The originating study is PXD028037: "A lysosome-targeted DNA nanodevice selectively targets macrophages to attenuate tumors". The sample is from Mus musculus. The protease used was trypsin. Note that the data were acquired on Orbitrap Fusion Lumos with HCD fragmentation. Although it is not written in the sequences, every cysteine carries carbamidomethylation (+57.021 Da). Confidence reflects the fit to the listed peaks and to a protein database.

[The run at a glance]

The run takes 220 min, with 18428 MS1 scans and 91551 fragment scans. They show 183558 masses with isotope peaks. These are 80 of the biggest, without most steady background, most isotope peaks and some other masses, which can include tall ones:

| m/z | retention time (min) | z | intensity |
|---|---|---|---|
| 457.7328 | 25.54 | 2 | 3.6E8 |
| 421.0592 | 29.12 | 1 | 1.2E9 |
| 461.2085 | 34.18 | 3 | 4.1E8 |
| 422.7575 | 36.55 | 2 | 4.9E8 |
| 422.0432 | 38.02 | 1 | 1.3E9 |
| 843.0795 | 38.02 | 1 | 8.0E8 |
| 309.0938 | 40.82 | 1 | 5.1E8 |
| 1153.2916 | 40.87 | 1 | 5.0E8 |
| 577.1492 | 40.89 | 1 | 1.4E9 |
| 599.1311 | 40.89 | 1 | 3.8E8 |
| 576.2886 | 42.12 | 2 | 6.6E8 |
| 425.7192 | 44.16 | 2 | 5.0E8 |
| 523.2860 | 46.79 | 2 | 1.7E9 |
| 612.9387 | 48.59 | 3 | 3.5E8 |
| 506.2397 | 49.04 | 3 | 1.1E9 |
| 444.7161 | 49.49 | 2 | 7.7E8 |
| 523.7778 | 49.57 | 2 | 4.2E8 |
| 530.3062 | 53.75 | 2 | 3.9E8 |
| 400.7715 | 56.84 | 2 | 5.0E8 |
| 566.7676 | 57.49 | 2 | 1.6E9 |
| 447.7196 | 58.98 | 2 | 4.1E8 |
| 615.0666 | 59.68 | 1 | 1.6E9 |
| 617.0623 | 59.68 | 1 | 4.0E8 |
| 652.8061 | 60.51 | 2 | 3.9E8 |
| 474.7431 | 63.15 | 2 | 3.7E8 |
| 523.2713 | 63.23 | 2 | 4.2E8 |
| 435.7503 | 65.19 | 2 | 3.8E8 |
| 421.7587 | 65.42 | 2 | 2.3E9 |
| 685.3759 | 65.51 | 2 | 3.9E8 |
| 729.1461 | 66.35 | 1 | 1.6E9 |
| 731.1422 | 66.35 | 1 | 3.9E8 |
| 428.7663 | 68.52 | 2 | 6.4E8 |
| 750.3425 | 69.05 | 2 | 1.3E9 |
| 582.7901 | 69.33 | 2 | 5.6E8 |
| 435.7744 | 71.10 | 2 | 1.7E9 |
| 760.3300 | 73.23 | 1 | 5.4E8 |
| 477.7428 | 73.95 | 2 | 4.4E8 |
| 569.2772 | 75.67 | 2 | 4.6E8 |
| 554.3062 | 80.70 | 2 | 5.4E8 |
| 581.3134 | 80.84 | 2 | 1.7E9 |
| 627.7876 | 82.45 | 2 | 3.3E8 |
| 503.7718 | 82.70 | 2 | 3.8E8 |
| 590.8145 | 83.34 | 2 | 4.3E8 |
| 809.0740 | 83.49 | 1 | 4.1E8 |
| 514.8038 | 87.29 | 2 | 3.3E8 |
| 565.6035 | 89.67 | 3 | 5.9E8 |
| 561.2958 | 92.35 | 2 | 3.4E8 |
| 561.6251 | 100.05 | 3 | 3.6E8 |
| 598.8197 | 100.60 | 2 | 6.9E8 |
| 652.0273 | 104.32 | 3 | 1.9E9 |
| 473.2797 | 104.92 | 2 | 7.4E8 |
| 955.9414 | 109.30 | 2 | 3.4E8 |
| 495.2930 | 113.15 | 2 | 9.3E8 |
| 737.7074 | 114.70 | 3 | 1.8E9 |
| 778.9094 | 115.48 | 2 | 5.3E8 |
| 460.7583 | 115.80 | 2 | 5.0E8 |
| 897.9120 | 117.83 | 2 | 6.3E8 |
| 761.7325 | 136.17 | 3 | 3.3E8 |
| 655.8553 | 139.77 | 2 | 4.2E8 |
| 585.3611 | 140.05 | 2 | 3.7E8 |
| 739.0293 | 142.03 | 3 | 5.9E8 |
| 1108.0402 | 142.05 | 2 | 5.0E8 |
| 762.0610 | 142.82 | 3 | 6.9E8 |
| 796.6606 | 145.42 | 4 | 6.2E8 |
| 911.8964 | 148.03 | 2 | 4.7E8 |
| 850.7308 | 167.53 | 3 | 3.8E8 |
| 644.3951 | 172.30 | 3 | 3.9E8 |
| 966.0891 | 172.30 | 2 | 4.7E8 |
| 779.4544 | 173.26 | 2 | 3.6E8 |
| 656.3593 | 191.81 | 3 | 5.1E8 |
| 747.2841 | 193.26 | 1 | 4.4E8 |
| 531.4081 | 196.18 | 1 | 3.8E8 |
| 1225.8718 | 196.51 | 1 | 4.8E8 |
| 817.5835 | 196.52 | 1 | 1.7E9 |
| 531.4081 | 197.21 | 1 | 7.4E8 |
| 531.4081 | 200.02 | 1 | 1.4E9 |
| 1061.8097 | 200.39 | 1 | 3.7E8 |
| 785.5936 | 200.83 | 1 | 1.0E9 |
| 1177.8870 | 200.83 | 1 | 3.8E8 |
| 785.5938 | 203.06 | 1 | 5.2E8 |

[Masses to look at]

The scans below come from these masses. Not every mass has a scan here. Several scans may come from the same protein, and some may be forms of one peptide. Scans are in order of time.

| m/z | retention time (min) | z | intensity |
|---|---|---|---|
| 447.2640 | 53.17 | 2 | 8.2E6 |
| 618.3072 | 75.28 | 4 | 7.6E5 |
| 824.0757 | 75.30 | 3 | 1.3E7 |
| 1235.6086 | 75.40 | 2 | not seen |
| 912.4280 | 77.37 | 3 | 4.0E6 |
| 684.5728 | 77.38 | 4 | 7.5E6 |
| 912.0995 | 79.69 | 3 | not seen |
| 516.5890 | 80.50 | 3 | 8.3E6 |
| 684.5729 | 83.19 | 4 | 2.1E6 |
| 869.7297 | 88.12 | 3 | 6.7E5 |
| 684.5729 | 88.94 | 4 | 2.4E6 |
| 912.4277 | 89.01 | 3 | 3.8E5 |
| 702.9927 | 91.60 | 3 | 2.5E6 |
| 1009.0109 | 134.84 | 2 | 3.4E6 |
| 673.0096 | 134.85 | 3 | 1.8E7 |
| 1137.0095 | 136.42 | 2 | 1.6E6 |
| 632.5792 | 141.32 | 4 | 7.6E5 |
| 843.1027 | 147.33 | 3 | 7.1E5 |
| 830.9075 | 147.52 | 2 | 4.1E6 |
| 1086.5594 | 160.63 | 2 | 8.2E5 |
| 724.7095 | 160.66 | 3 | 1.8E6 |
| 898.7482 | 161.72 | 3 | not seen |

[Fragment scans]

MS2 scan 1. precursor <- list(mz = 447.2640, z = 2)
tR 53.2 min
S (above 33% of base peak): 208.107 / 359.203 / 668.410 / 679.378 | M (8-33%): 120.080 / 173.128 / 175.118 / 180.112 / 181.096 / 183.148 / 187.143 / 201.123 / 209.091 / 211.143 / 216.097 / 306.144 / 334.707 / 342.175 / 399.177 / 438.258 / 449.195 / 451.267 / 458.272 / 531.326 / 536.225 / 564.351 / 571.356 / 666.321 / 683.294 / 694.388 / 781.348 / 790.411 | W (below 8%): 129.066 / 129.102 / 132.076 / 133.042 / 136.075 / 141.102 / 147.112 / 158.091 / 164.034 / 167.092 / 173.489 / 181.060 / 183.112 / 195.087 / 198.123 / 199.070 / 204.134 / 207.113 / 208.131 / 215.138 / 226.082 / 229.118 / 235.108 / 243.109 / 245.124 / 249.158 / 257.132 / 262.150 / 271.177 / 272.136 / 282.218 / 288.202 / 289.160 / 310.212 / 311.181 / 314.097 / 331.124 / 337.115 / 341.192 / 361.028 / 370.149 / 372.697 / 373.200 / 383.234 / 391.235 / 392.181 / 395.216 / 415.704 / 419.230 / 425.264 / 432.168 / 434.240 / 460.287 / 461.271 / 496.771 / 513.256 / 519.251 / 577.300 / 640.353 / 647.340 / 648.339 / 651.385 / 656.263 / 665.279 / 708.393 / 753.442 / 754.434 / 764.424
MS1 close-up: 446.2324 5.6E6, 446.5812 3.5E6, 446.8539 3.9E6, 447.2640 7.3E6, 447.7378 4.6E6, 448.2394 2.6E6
Possible peptides:
* QPPLVPSR, 0.99
Protein: Disabled homolog 2 (Dab2, P98078)
Matched peaks:
y1 175.12
y2 262.15
y3 359.20
y4 458.27
y5 571.36
y6 668.41
y6++ 334.71
y7++ 383.23
y1-NH3 158.09
y2-NH3 245.12
y3-H2O 341.19
y3-NH3 342.18
y6-NH3 651.39
b2-H2O 208.11
b2-NH3 209.09
b3-NH3 306.14
b4-NH3 419.23
a2 198.12
prec-H2O++ 438.26
internal PLV 310.21
Probably co-isolated: GHFGPCFSCNR/3 at m/z 446.85, with b2 195.09, y2 289.16, b4 399.18, y3 449.20, y4 536.23, b6 656.26, y5 683.29

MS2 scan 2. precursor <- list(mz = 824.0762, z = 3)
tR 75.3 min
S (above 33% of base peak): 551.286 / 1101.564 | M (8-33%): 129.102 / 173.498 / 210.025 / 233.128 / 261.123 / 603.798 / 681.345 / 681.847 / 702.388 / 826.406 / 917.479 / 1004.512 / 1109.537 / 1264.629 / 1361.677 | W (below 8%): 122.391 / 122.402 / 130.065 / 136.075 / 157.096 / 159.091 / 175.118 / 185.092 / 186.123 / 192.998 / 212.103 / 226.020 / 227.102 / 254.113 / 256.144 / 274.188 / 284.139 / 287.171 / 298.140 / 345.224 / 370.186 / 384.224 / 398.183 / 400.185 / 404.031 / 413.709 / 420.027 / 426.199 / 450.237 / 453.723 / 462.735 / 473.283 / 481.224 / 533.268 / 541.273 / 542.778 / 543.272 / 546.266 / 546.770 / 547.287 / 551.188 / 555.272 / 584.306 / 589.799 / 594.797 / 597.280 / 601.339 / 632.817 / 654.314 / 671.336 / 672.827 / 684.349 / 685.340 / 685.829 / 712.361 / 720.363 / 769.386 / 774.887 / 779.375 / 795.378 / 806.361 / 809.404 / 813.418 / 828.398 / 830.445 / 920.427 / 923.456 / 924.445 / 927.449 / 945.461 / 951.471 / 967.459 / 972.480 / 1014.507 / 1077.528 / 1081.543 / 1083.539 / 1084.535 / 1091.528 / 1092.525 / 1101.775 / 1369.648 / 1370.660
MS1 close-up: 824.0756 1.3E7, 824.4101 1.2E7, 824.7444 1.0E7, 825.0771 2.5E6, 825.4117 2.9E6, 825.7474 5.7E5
Possible peptides:
* TGKPEAQGGPWPYPSSQTQQAVR, 0.99
Protein: Disabled homolog 2 (Dab2, P98078)
Matched peaks:
y1 175.12
y2 274.19
y3 345.22
y4 473.28
y5 601.34
y6 702.39
y7 830.45
y8 917.48
y9 1004.51
y10 1101.56
y10++ 551.29
y11 1264.63
y11++ 632.82
y12 1361.68
y12++ 681.35
y20++ 1092.53
b3 287.17
b4 384.22
b6 584.31
b7 712.36
b8 769.39
b9 826.41
b9++ 413.71
b10 923.46
b11 1109.54
b11++ 555.27
b12++ 603.80
b13 1369.65
y7-NH3 813.42
y8-H2O++ 450.24
y10-NH3 1084.54
y10-NH3++ 542.78
y12-NH3++ 672.83
b6-NH3++ 284.14
b10-NH3++ 453.72
b11-H2O 1091.53
b11-H2O++ 546.27
b12-H2O++ 594.80
a11 1081.54
internal PS-CO 157.10
internal PS 185.09
internal GK 186.12
internal GGP 212.10
internal PE 227.10
internal PY-CO 233.13
internal PY 261.12
internal PEA 298.14
internal GGPW 398.18
internal PSSQ 400.19
internal PEAQ 426.20
Imm-Y 136.08
Imm-W 159.09
b11-H2O++ isotope 546.77
y12++ isotope 681.85
b13 isotope 1370.66

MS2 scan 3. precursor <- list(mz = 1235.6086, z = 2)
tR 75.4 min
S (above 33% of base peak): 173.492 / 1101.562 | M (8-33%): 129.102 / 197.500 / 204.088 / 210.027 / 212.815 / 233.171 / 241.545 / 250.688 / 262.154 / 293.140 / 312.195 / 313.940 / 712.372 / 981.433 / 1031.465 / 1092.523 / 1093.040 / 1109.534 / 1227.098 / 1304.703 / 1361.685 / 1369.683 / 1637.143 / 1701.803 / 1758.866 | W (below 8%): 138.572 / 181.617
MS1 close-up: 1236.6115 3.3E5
Same neutral mass as scan 2, in a different charge state and at about the same time. The peaks in common include scan 2's b7, b11, y10, y12 and y20++.
Possible peptides:
* TGKPEAQGGPWPYPSSQTQQAVR, 0.60
Protein: Disabled homolog 2 (Dab2, P98078), if the peptide is right
Matched peaks:
y10 1101.56
y12 1361.69
y15 1701.80
y16 1758.87
y20++ 1092.52
b7 712.37
b11 1109.53
prec-NH3++ 1227.10

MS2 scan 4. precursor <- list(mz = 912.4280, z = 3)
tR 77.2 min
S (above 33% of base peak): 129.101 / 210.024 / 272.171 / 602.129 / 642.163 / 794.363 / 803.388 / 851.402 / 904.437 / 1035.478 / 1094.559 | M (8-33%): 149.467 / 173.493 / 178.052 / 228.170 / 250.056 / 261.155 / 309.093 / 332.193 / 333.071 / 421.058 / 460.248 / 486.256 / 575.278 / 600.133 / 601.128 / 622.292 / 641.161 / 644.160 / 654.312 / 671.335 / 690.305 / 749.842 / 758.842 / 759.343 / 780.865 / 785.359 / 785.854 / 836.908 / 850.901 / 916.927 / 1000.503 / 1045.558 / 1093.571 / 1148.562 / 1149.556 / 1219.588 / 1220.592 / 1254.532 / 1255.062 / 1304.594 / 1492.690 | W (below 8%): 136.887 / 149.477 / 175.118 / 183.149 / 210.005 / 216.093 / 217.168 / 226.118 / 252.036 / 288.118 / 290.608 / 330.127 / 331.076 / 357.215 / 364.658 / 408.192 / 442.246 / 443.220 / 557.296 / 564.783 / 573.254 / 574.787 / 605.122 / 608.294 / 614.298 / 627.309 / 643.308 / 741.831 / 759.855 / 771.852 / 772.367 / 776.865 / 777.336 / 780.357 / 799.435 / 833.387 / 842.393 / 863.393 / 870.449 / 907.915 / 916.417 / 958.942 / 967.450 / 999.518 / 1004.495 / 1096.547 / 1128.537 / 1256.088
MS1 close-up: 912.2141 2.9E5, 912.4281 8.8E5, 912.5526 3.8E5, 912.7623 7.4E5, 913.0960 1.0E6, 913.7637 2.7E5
Possible peptides:
* KVEEANKAEEN[Deamidated]GSEALMTLDDQANK, 0.98
Protein: Disabled homolog 2 (Dab2, P98078)
Matched peaks:
y2 261.16
y3 332.19
y4 460.25
y5 575.28
y6 690.31
y7 803.39
y8 904.44
y9 1035.48
y10 1148.56
y10++ 574.79
y11 1219.59
y14 1492.69
b2 228.17
b3 357.22
b4 486.26
b5 557.30
b6 671.34
b7 799.44
b9 999.52
b10 1128.54
b10++ 564.78
b11++ 622.29
b14++ 758.84
b15++ 794.36
b16++ 850.90
b17++ 916.42
y1-H2O 129.10
y4-NH3 443.22
b6-NH3 654.31
b14-H2O++ 749.84
b15-H2O++ 785.36
b15-NH3++ 785.85
b16-NH3++ 842.39
b17-NH3++ 907.92
internal SEA 288.12
internal EEA 330.13
b14++ isotope 759.34
b16++ isotope 851.40
b17++ isotope 916.93
y10 isotope 1149.56
y11 isotope 1220.59

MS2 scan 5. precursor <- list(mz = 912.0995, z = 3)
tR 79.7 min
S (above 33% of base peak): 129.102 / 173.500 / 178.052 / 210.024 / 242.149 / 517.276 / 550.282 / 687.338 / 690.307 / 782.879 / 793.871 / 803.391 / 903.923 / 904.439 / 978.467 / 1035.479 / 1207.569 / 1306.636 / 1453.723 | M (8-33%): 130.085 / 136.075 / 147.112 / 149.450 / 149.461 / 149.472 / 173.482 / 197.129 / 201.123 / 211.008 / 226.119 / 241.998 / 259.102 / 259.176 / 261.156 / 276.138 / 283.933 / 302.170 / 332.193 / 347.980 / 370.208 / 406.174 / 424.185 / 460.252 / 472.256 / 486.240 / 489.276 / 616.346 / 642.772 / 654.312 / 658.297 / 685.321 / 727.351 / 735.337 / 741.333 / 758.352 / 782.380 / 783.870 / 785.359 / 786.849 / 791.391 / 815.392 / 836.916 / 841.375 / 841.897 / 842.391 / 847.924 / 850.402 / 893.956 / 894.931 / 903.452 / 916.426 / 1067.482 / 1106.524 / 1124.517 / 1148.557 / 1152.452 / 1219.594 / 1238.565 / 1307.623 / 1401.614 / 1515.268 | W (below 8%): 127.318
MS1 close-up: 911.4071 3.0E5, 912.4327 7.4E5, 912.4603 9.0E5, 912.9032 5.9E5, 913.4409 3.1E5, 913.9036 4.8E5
Against scan 4, the neutral mass is about 0.99 Da lighter. Shared peaks include scan 4's y3, y4, y6, y7, y8, y9, y10 and y11. Shifted by that mass, divided by the ion's charge: scan 4's b14++ to 758.35, b15++ to 793.87.
Possible peptides:
* KVEEANKAEENGSEALMTLDDQANK, 0.90
Protein: Disabled homolog 2 (Dab2, P98078)
Matched peaks:
y1 147.11
y2 261.16
y3 332.19
y4 460.25
y6 690.31
y7 803.39
y8 904.44
y9 1035.48
y10 1148.56
y11 1219.59
b14++ 758.35
b15++ 793.87
y1-H2O 129.10
y1-NH3 130.09
b6-NH3 654.31
b13-NH3++ 685.32
b15-NH3++ 785.36
b16-NH3++ 841.90
internal NGS 259.10
Probably co-isolated: GAIQFVTQYQHSSTQK/2 at m/z 911.96, with b3 242.15, b4 370.21, b5 517.28, y5 550.28, b6 616.35, y6 687.34, y8 978.47, y9 1106.52, y10 1207.57, y11 1306.64

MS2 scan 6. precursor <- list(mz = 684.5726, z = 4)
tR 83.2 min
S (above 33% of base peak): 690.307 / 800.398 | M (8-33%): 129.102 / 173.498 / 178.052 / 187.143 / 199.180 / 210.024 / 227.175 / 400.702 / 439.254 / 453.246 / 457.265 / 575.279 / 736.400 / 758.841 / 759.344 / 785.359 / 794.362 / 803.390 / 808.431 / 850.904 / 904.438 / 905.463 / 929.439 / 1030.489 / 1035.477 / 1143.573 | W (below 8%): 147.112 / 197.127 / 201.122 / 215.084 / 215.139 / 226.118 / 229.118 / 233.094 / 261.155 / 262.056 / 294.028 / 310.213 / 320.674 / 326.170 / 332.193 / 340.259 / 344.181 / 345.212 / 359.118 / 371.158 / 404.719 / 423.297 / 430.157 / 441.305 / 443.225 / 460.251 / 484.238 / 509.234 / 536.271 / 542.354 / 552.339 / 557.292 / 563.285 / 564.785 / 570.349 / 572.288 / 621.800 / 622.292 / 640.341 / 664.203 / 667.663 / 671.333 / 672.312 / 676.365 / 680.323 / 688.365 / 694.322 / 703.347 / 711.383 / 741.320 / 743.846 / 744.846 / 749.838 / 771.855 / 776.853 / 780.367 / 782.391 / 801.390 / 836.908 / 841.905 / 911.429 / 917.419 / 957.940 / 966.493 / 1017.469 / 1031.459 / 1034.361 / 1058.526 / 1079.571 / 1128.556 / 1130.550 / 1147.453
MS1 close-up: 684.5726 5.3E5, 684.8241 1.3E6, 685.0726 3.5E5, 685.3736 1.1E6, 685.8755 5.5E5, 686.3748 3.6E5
Same neutral mass as scan 4, at another charge, but 6 min later. The peaks in common include that scan's y2, y3, y4, y5, y6, y7, y8 and y9.
Possible peptides:
* KVEEANKAEEN[Deamidated]GSEALMTLDDQANK, 0.95
Protein: Disabled homolog 2 (Dab2, P98078)
Matched peaks:
y1 147.11
y2 261.16
y3 332.19
y4 460.25
y5 575.28
y6 690.31
y7 803.39
y8 904.44
y9 1035.48
b5 557.29
b6 671.33
b10 1128.56
b10++ 564.79
b11++ 622.29
b13++ 694.32
b14++ 758.84
b15++ 794.36
b16++ 850.90
b21+++ 759.34
y1-H2O 129.10
y4-NH3 443.23
y9-H2O 1017.47
y9-H2O++ 509.23
y10-H2O 1130.55
b14-H2O++ 749.84
b15-H2O++ 785.36
b16-H2O++ 841.91
b18-H2O++ 957.94
prec-NH3++++ 680.32
internal DDQ 359.12
internal DDQA 430.16

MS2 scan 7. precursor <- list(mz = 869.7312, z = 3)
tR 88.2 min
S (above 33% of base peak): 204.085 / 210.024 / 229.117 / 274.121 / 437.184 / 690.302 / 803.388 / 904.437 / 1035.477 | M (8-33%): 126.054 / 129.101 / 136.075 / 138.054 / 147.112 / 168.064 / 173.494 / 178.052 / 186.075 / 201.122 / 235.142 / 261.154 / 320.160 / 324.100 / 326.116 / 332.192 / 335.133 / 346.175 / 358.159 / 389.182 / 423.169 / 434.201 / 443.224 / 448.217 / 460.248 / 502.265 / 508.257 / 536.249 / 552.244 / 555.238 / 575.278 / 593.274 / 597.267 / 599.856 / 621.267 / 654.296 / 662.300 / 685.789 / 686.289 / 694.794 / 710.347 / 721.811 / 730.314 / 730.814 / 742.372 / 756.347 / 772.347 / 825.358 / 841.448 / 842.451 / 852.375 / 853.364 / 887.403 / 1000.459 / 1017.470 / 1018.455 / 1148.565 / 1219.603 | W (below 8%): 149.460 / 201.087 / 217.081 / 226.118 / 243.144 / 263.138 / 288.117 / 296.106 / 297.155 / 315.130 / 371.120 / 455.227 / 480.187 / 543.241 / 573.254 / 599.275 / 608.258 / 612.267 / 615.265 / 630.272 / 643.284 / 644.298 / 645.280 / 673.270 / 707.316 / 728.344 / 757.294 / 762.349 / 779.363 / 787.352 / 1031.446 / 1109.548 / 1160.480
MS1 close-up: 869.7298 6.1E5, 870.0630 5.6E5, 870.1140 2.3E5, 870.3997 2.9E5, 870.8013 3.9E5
Compared with scan 6, this peptide measures about 128.09 Da lighter. Shared peaks include scan 6's y2, y3, y4, y5, y6, y7, y8 and y9. Shifted by that mass, divided by the ion's charge: that scan's b6 to 543.24 (b5 here), b10 to 1000.46 (b9 here), b13++ to 630.27 (b12++ here), b14++ to 694.79 (b13++ here), b15++ to 730.31 (b14++ here).
Possible peptides:
* VEEANKAEEN[Deamidated]GSEALMTLDDQANK, 0.95
Protein: Disabled homolog 2 (Dab2, P98078)
Matched peaks:
y1 147.11
y2 261.15
y3 332.19
y4 460.25
y5 575.28
y6 690.30
y7 803.39
y8 904.44
y9 1035.48
y10 1148.57
y11 1219.60
b2 229.12
b3 358.16
b5 543.24
b7 742.37
b9 1000.46
b12++ 630.27
b13++ 694.79
b14++ 730.31
b16++ 852.38
y1-H2O 129.10
y2-H2O 243.14
y4-NH3 443.22
y8-NH3 887.40
y9-H2O 1017.47
y9-NH3 1018.46
b12-H2O++ 621.27
b13-H2O++ 685.79
a2 201.12
internal EA 201.09
internal SE 217.08
internal SEA 288.12
internal EAN 315.13
b13-H2O++ isotope 686.29
b14++ isotope 730.81

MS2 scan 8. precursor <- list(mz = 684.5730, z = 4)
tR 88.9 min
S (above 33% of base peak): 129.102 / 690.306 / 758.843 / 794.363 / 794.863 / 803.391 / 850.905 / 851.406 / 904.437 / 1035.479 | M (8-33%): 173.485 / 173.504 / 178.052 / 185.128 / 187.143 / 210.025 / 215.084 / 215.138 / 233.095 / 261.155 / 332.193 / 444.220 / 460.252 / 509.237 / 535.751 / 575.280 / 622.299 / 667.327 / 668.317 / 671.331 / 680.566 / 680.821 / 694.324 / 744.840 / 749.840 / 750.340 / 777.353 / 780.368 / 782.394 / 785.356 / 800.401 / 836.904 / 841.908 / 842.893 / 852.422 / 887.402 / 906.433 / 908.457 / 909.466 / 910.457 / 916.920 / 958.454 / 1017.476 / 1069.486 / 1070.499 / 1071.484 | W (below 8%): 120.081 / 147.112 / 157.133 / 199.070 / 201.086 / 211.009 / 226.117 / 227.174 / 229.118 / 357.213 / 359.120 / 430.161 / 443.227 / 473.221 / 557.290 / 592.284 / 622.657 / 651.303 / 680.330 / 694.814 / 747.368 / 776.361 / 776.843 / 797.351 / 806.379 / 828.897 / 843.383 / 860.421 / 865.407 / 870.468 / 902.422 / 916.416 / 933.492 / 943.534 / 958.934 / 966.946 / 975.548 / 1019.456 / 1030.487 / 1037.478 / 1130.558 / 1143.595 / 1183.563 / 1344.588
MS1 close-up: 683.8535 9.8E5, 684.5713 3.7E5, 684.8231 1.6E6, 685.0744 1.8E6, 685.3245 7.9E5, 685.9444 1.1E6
The same neutral mass as scan 4, at another charge, but 12 min later. Shared peaks include scan 4's y2, y3, y4, y5, y6, y7, y8 and y9.
Possible peptides:
* KVEEANKAEEN[Deamidated]GSEALMTLDDQANK, 0.95
Protein: Disabled homolog 2 (Dab2, P98078)
Matched peaks:
y1 147.11
y2 261.16
y3 332.19
y4 460.25
y5 575.28
y6 690.31
y7 803.39
y8 904.44
y9 1035.48
b3 357.21
b5 557.29
b6 671.33
b8 870.47
b11++ 622.30
b13++ 694.32
b14++ 758.84
b15++ 794.36
b16++ 850.91
b17++ 916.42
b18++ 966.95
y1-H2O 129.10
y4-NH3 443.23
y8-NH3 887.40
y9-H2O 1017.48
y9-H2O++ 509.24
y10-H2O 1130.56
b7-NH3 782.39
b14-H2O++ 749.84
b14-NH3++ 750.34
b15-H2O++ 785.36
b16-H2O++ 841.91
internal AL-CO 157.13
internal AL 185.13
internal TL-CO 187.14
internal EA 201.09
internal MT-H2O 215.08
internal TL 215.14
internal VE 229.12
internal MT 233.10
internal DDQ 359.12
b15++ isotope 794.86
b16++ isotope 851.41
b17++ isotope 916.92

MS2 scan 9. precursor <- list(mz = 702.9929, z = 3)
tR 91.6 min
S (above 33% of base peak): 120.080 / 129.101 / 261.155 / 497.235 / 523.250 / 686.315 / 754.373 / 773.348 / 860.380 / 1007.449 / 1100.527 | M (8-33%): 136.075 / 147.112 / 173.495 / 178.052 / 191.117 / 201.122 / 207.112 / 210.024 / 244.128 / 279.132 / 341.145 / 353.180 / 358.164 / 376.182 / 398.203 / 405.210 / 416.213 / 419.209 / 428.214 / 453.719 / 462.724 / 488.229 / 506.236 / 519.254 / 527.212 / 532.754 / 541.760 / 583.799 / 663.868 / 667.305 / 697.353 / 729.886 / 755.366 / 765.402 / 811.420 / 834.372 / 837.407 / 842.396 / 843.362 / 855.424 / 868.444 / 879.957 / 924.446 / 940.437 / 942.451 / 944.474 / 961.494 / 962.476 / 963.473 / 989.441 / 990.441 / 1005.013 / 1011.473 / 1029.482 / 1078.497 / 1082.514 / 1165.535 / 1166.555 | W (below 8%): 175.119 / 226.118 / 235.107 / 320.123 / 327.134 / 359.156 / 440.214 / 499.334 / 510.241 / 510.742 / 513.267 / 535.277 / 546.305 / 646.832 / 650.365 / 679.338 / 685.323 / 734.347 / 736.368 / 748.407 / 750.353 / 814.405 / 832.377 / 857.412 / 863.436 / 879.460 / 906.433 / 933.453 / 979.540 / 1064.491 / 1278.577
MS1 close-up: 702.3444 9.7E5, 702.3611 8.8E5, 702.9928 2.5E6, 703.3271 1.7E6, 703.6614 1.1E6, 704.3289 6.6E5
Possible peptides:
* KGETPPSGTSSAFSSYFN[Deamidated]NK, 0.95
Protein: Disabled homolog 2 (Dab2, P98078)
Matched peaks:
y1 147.11
y2 261.16
y3 376.18
y4 523.25
y5 686.32
y6 773.35
y7 860.38
y8 1007.45
y9 1078.50
b4 416.21
b5 513.27
b7 697.35
b8 754.37
b9 855.42
b9++ 428.21
b10 942.45
b11 1029.48
b12 1100.53
y1-H2O 129.10
y2-NH3 244.13
y3-NH3 359.16
y7-NH3 843.36
y8-H2O 989.44
b4-H2O 398.20
b7-H2O 679.34
b8-H2O 736.37
b9-H2O 837.41
b9-H2O++ 419.21
b10-H2O 924.45
b10-H2O++ 462.72
b11-H2O 1011.47
b11-H2O++ 506.24
b12-H2O 1082.51
b12-H2O++ 541.76
internal FS-CO 207.11
internal FS 235.11
internal PPSGT 440.21
Imm-F 120.08
Imm-Y 136.08
y8-H2O isotope 990.44

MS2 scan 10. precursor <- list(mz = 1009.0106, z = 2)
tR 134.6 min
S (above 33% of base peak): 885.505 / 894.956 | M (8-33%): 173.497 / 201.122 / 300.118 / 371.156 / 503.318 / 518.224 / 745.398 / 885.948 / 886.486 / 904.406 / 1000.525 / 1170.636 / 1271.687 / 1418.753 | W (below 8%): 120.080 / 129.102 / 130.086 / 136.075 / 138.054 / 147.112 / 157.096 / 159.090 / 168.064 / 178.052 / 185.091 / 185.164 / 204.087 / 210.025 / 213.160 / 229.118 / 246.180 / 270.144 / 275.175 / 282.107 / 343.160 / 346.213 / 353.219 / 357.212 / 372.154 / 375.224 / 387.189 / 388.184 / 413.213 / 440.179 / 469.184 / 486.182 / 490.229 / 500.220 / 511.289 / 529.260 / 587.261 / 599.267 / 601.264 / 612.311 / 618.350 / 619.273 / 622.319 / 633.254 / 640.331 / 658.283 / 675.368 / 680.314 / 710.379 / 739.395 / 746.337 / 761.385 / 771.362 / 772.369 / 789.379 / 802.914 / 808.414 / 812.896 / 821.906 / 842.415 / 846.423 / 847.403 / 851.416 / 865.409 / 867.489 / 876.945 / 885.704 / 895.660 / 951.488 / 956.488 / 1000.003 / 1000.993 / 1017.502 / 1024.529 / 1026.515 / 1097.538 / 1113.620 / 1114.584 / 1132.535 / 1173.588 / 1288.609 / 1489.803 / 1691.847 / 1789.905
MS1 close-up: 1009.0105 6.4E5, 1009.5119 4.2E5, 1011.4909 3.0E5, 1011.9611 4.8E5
Possible peptides:
* DIPSDAFTGLDPLGDKEVK, 0.99
Protein: Disabled homolog 2 (Dab2, P98078)
Matched peaks:
y1 147.11
y2 246.18
y3 375.22
y4 503.32
y5 618.35
y6 675.37
y8 885.51
y9 1000.53
y10 1113.62
y11 1170.64
y12 1271.69
y13 1418.75
y14 1489.80
y14++ 745.40
y15++ 802.91
y16 1691.85
y16++ 846.42
y17++ 894.96
y18++ 951.49
b2 229.12
b6 599.27
b7 746.34
b9 904.41
b10 1017.50
b11 1132.54
b16++ 821.91
y1-H2O 129.10
y1-NH3 130.09
y3-H2O 357.21
y8-H2O 867.49
y17-H2O++ 885.95
b16-H2O++ 812.90
a2 201.12
prec-H2O++ 1000.00
internal PS-CO 157.10
internal PS 185.09
internal PSD-H2O 282.11
internal PSD 300.12
internal PSDA 371.16
internal TGLD 387.19
internal PLGDK 511.29
internal PSDAF 518.22
internal PSDAFT 619.27
internal PLGDKE 640.33
Imm-F 120.08

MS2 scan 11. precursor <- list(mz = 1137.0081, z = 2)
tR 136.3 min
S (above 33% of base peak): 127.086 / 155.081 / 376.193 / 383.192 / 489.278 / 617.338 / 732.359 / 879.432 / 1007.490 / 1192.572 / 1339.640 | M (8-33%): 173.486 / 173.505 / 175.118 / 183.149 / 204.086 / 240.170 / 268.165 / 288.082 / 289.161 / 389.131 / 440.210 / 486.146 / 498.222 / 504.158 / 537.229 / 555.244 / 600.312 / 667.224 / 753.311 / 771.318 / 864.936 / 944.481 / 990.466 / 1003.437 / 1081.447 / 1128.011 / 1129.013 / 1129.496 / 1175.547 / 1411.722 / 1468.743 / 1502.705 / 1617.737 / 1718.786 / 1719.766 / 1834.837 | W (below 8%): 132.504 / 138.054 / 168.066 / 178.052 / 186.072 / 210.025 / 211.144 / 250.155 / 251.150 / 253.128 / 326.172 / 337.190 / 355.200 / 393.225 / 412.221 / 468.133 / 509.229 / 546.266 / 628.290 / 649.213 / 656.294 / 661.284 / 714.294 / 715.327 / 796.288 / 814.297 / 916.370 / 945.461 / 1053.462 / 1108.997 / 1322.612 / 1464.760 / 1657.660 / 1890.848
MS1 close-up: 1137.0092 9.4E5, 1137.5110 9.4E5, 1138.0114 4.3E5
Possible peptides:
* GPLN[Deamidated]GDTDYFGQQFDQLSNR, 0.99
Protein: Disabled homolog 2 (Dab2, P98078)
Matched peaks:
y1 175.12
y2 289.16
y3 376.19
y4 489.28
y5 617.34
y6 732.36
y7 879.43
y8 1007.49
y10 1192.57
y11 1339.64
y12 1502.71
y13 1617.74
y14 1718.79
y16 1890.85
y17++ 1003.44
b2 155.08
b3 268.17
b4 383.19
b5 440.21
b6 555.24
b7 656.29
b8 771.32
b10 1081.45
y5-NH3 600.31
y6-NH3 715.33
y8-NH3 990.47
y10-NH3 1175.55
y11-NH3 1322.61
b3-H2O 250.16
b6-H2O 537.23
b8-H2O 753.31
b9-H2O 916.37
a2 127.09
a3 240.17
a4 355.20
a5 412.22
a7 628.29
prec-H2O++ 1128.01
internal PL-CO 183.15
internal PL 211.14
internal N[Deamidated]GD 288.08
internal PLN[Deamidated] 326.17
internal N[Deamidated]GDT 389.13
internal PLN[Deamidated]GD 498.22

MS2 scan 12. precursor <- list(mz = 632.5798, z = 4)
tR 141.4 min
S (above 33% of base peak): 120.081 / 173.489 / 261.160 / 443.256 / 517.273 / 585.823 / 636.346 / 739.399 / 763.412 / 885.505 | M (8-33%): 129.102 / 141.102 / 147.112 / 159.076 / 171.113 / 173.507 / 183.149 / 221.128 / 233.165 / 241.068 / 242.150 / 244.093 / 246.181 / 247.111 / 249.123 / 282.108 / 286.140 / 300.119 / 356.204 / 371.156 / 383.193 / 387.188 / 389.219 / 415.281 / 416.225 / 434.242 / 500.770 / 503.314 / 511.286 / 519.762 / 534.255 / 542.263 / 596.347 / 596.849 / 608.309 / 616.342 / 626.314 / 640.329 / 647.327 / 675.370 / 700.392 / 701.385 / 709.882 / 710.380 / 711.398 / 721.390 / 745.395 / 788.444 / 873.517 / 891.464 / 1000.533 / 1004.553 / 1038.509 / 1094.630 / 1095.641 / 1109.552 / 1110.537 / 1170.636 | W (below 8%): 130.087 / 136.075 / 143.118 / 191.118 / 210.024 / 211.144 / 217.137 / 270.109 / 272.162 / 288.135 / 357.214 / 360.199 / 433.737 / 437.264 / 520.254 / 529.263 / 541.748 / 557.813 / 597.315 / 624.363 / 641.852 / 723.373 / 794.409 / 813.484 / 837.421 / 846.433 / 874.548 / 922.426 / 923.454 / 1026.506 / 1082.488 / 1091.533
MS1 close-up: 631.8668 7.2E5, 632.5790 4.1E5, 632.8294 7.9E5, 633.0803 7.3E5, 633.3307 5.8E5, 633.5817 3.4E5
Compared with scan 10, the neutral mass is about 510.28 Da heavier. Shared peaks include scan 10's y2, y4, y6, y8, y9, y11, y14++ and y16++. Shifted by that mass: scan 10's b2 to 739.40 (b7 here), b6 to 1109.55 (b11 here).
Possible peptides:
* N[Deamidated]GPLKDIPSDAFTGLDPLGDKEVK, 0.98
Protein: Disabled homolog 2 (Dab2, P98078)
Matched peaks:
y1 147.11
y2 246.18
y4 503.31
y6 675.37
y7 788.44
y8 885.51
y8++ 443.26
y9 1000.53
y9++ 500.77
y11 1170.64
y11++ 585.82
y12++ 636.35
y13++ 709.88
y14++ 745.40
y16++ 846.43
b3 270.11
b4 383.19
b5 511.29
b6 626.31
b7 739.40
b10 1038.51
b10++ 519.76
b11 1109.55
b23+++ 794.41
y1-H2O 129.10
y1-NH3 130.09
y3-H2O 357.21
y16-H2O++ 837.42
b6-H2O 608.31
b7-H2O 721.39
b11-H2O 1091.53
internal GL-CO 143.12
internal TG 159.08
internal GL 171.11
internal PL-CO 183.15
internal PL 211.14
internal FT-CO 221.13
internal FT 249.12
internal TGL 272.16
internal PSD-H2O 282.11
internal GLD 286.14
internal PSD 300.12
internal PSDA 371.16
internal TGLD 387.19
internal PLGDKE 640.33
Imm-F 120.08
y13++ isotope 710.38

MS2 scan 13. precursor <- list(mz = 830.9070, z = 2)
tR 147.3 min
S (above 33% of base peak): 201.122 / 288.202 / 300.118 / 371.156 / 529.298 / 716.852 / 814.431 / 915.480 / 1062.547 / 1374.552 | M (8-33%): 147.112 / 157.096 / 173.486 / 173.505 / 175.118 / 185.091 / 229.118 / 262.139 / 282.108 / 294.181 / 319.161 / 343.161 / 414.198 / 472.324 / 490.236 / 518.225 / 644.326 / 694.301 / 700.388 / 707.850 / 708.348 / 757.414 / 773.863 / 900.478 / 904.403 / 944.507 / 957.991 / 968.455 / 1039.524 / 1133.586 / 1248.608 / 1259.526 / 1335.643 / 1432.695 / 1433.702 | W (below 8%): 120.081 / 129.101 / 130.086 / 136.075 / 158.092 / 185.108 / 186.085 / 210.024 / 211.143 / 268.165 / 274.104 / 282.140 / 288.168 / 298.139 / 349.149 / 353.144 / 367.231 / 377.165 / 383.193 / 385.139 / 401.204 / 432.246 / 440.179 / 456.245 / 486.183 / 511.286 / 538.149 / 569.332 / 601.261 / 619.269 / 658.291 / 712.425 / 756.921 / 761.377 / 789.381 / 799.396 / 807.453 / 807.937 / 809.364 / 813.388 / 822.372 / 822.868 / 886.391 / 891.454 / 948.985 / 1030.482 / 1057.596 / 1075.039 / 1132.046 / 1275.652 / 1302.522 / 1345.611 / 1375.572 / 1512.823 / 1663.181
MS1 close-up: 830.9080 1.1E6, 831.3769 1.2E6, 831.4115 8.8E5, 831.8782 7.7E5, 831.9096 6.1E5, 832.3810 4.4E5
Compared with scan 10, the neutral mass is about 356.21 Da lighter. Shared peaks include that scan's b2, b9 and y1. Shifted by that mass: scan 10's y5 to 262.14 (y2 here), y6 to 319.16 (y3 here), y8 to 529.30 (y5 here), y9 to 644.33 (y6 here), y10 to 757.41 (y7 here).
Possible peptides:
* DIPSDAFTGLDPLGDK, 0.99
Protein: Disabled homolog 2 (Dab2, P98078)
Matched peaks:
y1 147.11
y2 262.14
y3 319.16
y4 432.25
y5 529.30
y6 644.33
y7 757.41
y8 814.43
y9 915.48
y10 1062.55
y11 1133.59
y12 1248.61
y13 1335.64
y14 1432.70
y14++ 716.85
b2 229.12
b9 904.40
y1-H2O 129.10
y1-NH3 130.09
y5-H2O 511.29
y14-H2O++ 707.85
b9-H2O 886.39
a2 201.12
internal PS-CO 157.10
internal PS 185.09
internal IP 211.14
internal PLG 268.17
internal SDA 274.10
internal PSD-H2O 282.11
internal PSD 300.12
internal PSDA 371.16
internal GLDP 383.19
internal PSDAF 518.23
internal PSDAFT 619.27
Imm-F 120.08
y14-H2O++ isotope 708.35
y14 isotope 1433.70

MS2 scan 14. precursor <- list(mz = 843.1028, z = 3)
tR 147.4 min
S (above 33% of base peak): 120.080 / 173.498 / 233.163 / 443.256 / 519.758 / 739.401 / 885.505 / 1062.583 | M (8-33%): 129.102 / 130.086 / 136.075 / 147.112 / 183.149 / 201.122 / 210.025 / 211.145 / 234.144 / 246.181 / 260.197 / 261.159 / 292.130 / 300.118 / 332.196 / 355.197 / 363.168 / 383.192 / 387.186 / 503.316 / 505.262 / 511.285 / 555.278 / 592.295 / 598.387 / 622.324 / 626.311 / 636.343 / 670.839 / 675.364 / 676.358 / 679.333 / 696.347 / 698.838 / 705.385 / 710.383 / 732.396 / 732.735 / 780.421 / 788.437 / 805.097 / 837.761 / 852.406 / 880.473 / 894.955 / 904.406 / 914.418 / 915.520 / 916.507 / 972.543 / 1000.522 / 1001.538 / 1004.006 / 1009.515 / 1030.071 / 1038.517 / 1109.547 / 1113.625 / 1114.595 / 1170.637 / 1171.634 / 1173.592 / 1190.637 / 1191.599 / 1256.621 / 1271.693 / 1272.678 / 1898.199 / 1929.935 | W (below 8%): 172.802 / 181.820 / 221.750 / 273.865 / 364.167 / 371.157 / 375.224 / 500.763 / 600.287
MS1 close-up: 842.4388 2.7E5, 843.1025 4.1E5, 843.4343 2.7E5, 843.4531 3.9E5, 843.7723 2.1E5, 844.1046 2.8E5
The same neutral mass as scan 12, in a different charge state, but 6 min later. Shared peaks include that scan's y6, y7, y8, y8++, y9, y9++, y11 and y12++.
Possible peptides:
* N[Deamidated]GPLKDIPSDAFTGLDPLGDKEVK, 0.95
Protein: Disabled homolog 2 (Dab2, P98078)
Matched peaks:
y1 147.11
y2 246.18
y3 375.22
y4 503.32
y6 675.36
y7 788.44
y8 885.51
y8++ 443.26
y9 1000.52
y9++ 500.76
y10 1113.63
y11 1170.64
y12 1271.69
y12++ 636.34
y17++ 894.96
b4 383.19
b5 511.29
b6 626.31
b7 739.40
b10 1038.52
b10++ 519.76
b11 1109.55
b11++ 555.28
b12 1256.62
b13++ 679.33
y1-H2O 129.10
y1-NH3 130.09
b14-H2O++ 698.84
b20-H2O++ 1004.01
a4 355.20
internal PL-CO 183.15
internal PL 211.15
internal PSD 300.12
internal PSDA 371.16
internal TGLD 387.19
Imm-F 120.08
y11 isotope 1171.63

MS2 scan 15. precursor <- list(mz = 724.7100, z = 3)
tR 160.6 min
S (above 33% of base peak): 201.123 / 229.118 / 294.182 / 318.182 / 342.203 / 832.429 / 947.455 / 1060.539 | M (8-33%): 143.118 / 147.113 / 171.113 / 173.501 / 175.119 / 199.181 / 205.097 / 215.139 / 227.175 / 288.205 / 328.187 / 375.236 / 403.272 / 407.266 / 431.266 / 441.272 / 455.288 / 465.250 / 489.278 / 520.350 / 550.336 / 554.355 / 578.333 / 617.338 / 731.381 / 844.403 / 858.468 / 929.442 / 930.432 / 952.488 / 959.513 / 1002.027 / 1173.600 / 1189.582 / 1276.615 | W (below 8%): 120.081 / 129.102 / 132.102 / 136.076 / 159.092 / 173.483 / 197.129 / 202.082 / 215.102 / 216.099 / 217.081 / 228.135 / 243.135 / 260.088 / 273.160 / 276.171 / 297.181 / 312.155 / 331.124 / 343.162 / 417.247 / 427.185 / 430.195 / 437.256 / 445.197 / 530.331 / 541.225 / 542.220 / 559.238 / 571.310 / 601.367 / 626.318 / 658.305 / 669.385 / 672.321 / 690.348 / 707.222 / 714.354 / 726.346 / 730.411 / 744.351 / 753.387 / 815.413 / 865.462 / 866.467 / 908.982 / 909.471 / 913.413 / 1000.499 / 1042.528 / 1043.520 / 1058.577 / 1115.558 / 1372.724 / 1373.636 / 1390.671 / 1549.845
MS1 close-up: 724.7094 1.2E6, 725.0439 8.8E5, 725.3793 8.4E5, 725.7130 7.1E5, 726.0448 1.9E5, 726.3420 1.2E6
Possible peptides:
* DILLVDLNSEIDTNQNSLR, 0.99
Protein: Disabled homolog 2 (Dab2, P98078)
Matched peaks:
y1 175.12
y2 288.21
y3 375.24
y4 489.28
y5 617.34
y6 731.38
y7 832.43
y8 947.46
y9 1060.54
y10 1189.58
y11 1276.62
b2 229.12
b3 342.20
b4 455.29
b5 554.36
b6 669.39
y6-NH3 714.35
y8-H2O 929.44
y8-NH3 930.43
y9-H2O 1042.53
y9-NH3 1043.52
y12-NH3 1373.64
a2 201.12
internal IL-CO 199.18
internal NS 202.08
internal VD 215.10
internal EI-CO 215.14
internal TN 216.10
internal SE 217.08
internal IL 227.18
internal LN 228.14
internal EI 243.14
internal LVD 328.19
internal NSE 331.12
internal DLN 343.16
internal DLNS 430.20
internal LLVD 441.27

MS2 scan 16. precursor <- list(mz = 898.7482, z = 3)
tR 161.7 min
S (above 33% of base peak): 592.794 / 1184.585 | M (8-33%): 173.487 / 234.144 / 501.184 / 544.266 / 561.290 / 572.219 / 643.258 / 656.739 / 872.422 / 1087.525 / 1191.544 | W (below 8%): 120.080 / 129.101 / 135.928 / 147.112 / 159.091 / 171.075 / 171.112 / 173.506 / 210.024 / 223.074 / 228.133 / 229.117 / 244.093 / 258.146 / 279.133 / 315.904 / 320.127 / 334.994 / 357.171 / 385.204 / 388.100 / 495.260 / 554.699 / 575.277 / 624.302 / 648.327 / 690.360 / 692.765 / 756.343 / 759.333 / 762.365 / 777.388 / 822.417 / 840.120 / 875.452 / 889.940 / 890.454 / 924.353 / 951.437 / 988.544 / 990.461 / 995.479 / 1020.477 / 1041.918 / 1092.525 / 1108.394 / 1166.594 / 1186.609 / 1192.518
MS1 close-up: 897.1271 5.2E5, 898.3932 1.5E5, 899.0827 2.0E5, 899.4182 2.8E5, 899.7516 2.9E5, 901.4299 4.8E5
Possible peptides:
* LGVDQMDLFGDMSTPPDLNSPTESK, 0.99
Protein: Disabled homolog 2 (Dab2, P98078)
Matched peaks:
y1 147.11
y2 234.14
y5 561.29
y6 648.33
y7 762.37
y8 875.45
y9 990.46
y10 1087.53
y10++ 544.27
y11 1184.59
y11++ 592.79
b2 171.11
b4 385.20
b7 759.33
b8 872.42
b11 1191.54
y1-H2O 129.10
b5-H2O 495.26
internal LN 228.13
internal DL 229.12
internal DQ 244.09
internal MST 320.13
internal PPDLNS 624.30
Imm-F 120.08

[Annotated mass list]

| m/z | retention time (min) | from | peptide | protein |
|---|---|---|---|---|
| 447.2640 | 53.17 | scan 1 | QPPLVPSR | Dab2 |
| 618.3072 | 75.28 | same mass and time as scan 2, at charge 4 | TGKPEAQGGPWPYPSSQTQQAVR | Dab2 |
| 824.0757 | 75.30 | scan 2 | TGKPEAQGGPWPYPSSQTQQAVR | Dab2 |
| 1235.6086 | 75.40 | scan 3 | TGKPEAQGGPWPYPSSQTQQAVR (uncertain) | Dab2, if the peptide is right |
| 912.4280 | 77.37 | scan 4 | KVEEANKAEEN[Deamidated]GSEALMTLDDQANK | Dab2 |
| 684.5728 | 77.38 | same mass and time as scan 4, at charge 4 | KVEEANKAEEN[Deamidated]GSEALMTLDDQANK | Dab2 |
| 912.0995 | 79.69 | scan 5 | KVEEANKAEENGSEALMTLDDQANK | Dab2 |
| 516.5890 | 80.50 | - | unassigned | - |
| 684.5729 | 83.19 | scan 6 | KVEEANKAEEN[Deamidated]GSEALMTLDDQANK | Dab2 |
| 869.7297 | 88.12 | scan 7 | VEEANKAEEN[Deamidated]GSEALMTLDDQANK | Dab2 |
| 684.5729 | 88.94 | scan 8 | KVEEANKAEEN[Deamidated]GSEALMTLDDQANK | Dab2 |
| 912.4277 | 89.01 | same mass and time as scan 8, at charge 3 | KVEEANKAEEN[Deamidated]GSEALMTLDDQANK | Dab2 |
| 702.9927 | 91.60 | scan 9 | KGETPPSGTSSAFSSYFN[Deamidated]NK | Dab2 |
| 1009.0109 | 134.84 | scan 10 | DIPSDAFTGLDPLGDKEVK | Dab2 |
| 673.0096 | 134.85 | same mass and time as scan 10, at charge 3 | DIPSDAFTGLDPLGDKEVK | Dab2 |
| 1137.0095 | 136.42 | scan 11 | GPLN[Deamidated]GDTDYFGQQFDQLSNR | Dab2 |
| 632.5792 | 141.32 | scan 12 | N[Deamidated]GPLKDIPSDAFTGLDPLGDKEVK | Dab2 |
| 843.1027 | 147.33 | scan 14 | N[Deamidated]GPLKDIPSDAFTGLDPLGDKEVK | Dab2 |
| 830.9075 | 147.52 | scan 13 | DIPSDAFTGLDPLGDK | Dab2 |
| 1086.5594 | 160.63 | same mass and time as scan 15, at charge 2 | DILLVDLNSEIDTNQNSLR | Dab2 |
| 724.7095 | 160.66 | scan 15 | DILLVDLNSEIDTNQNSLR | Dab2 |
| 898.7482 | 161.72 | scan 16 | LGVDQMDLFGDMSTPPDLNSPTESK | Dab2 |

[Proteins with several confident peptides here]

- Scans 1, 2, 4, 5, 6, 7, 8, 9, 10, 11, 12, 13, 14, 15 and 16: 11 peptides of Disabled homolog 2 (Dab2, P98078). These scans cover residues 181-205, 208-251, 334-376, 624-647 and 660-687 of its 766 residues. Scan 3 may belong here too.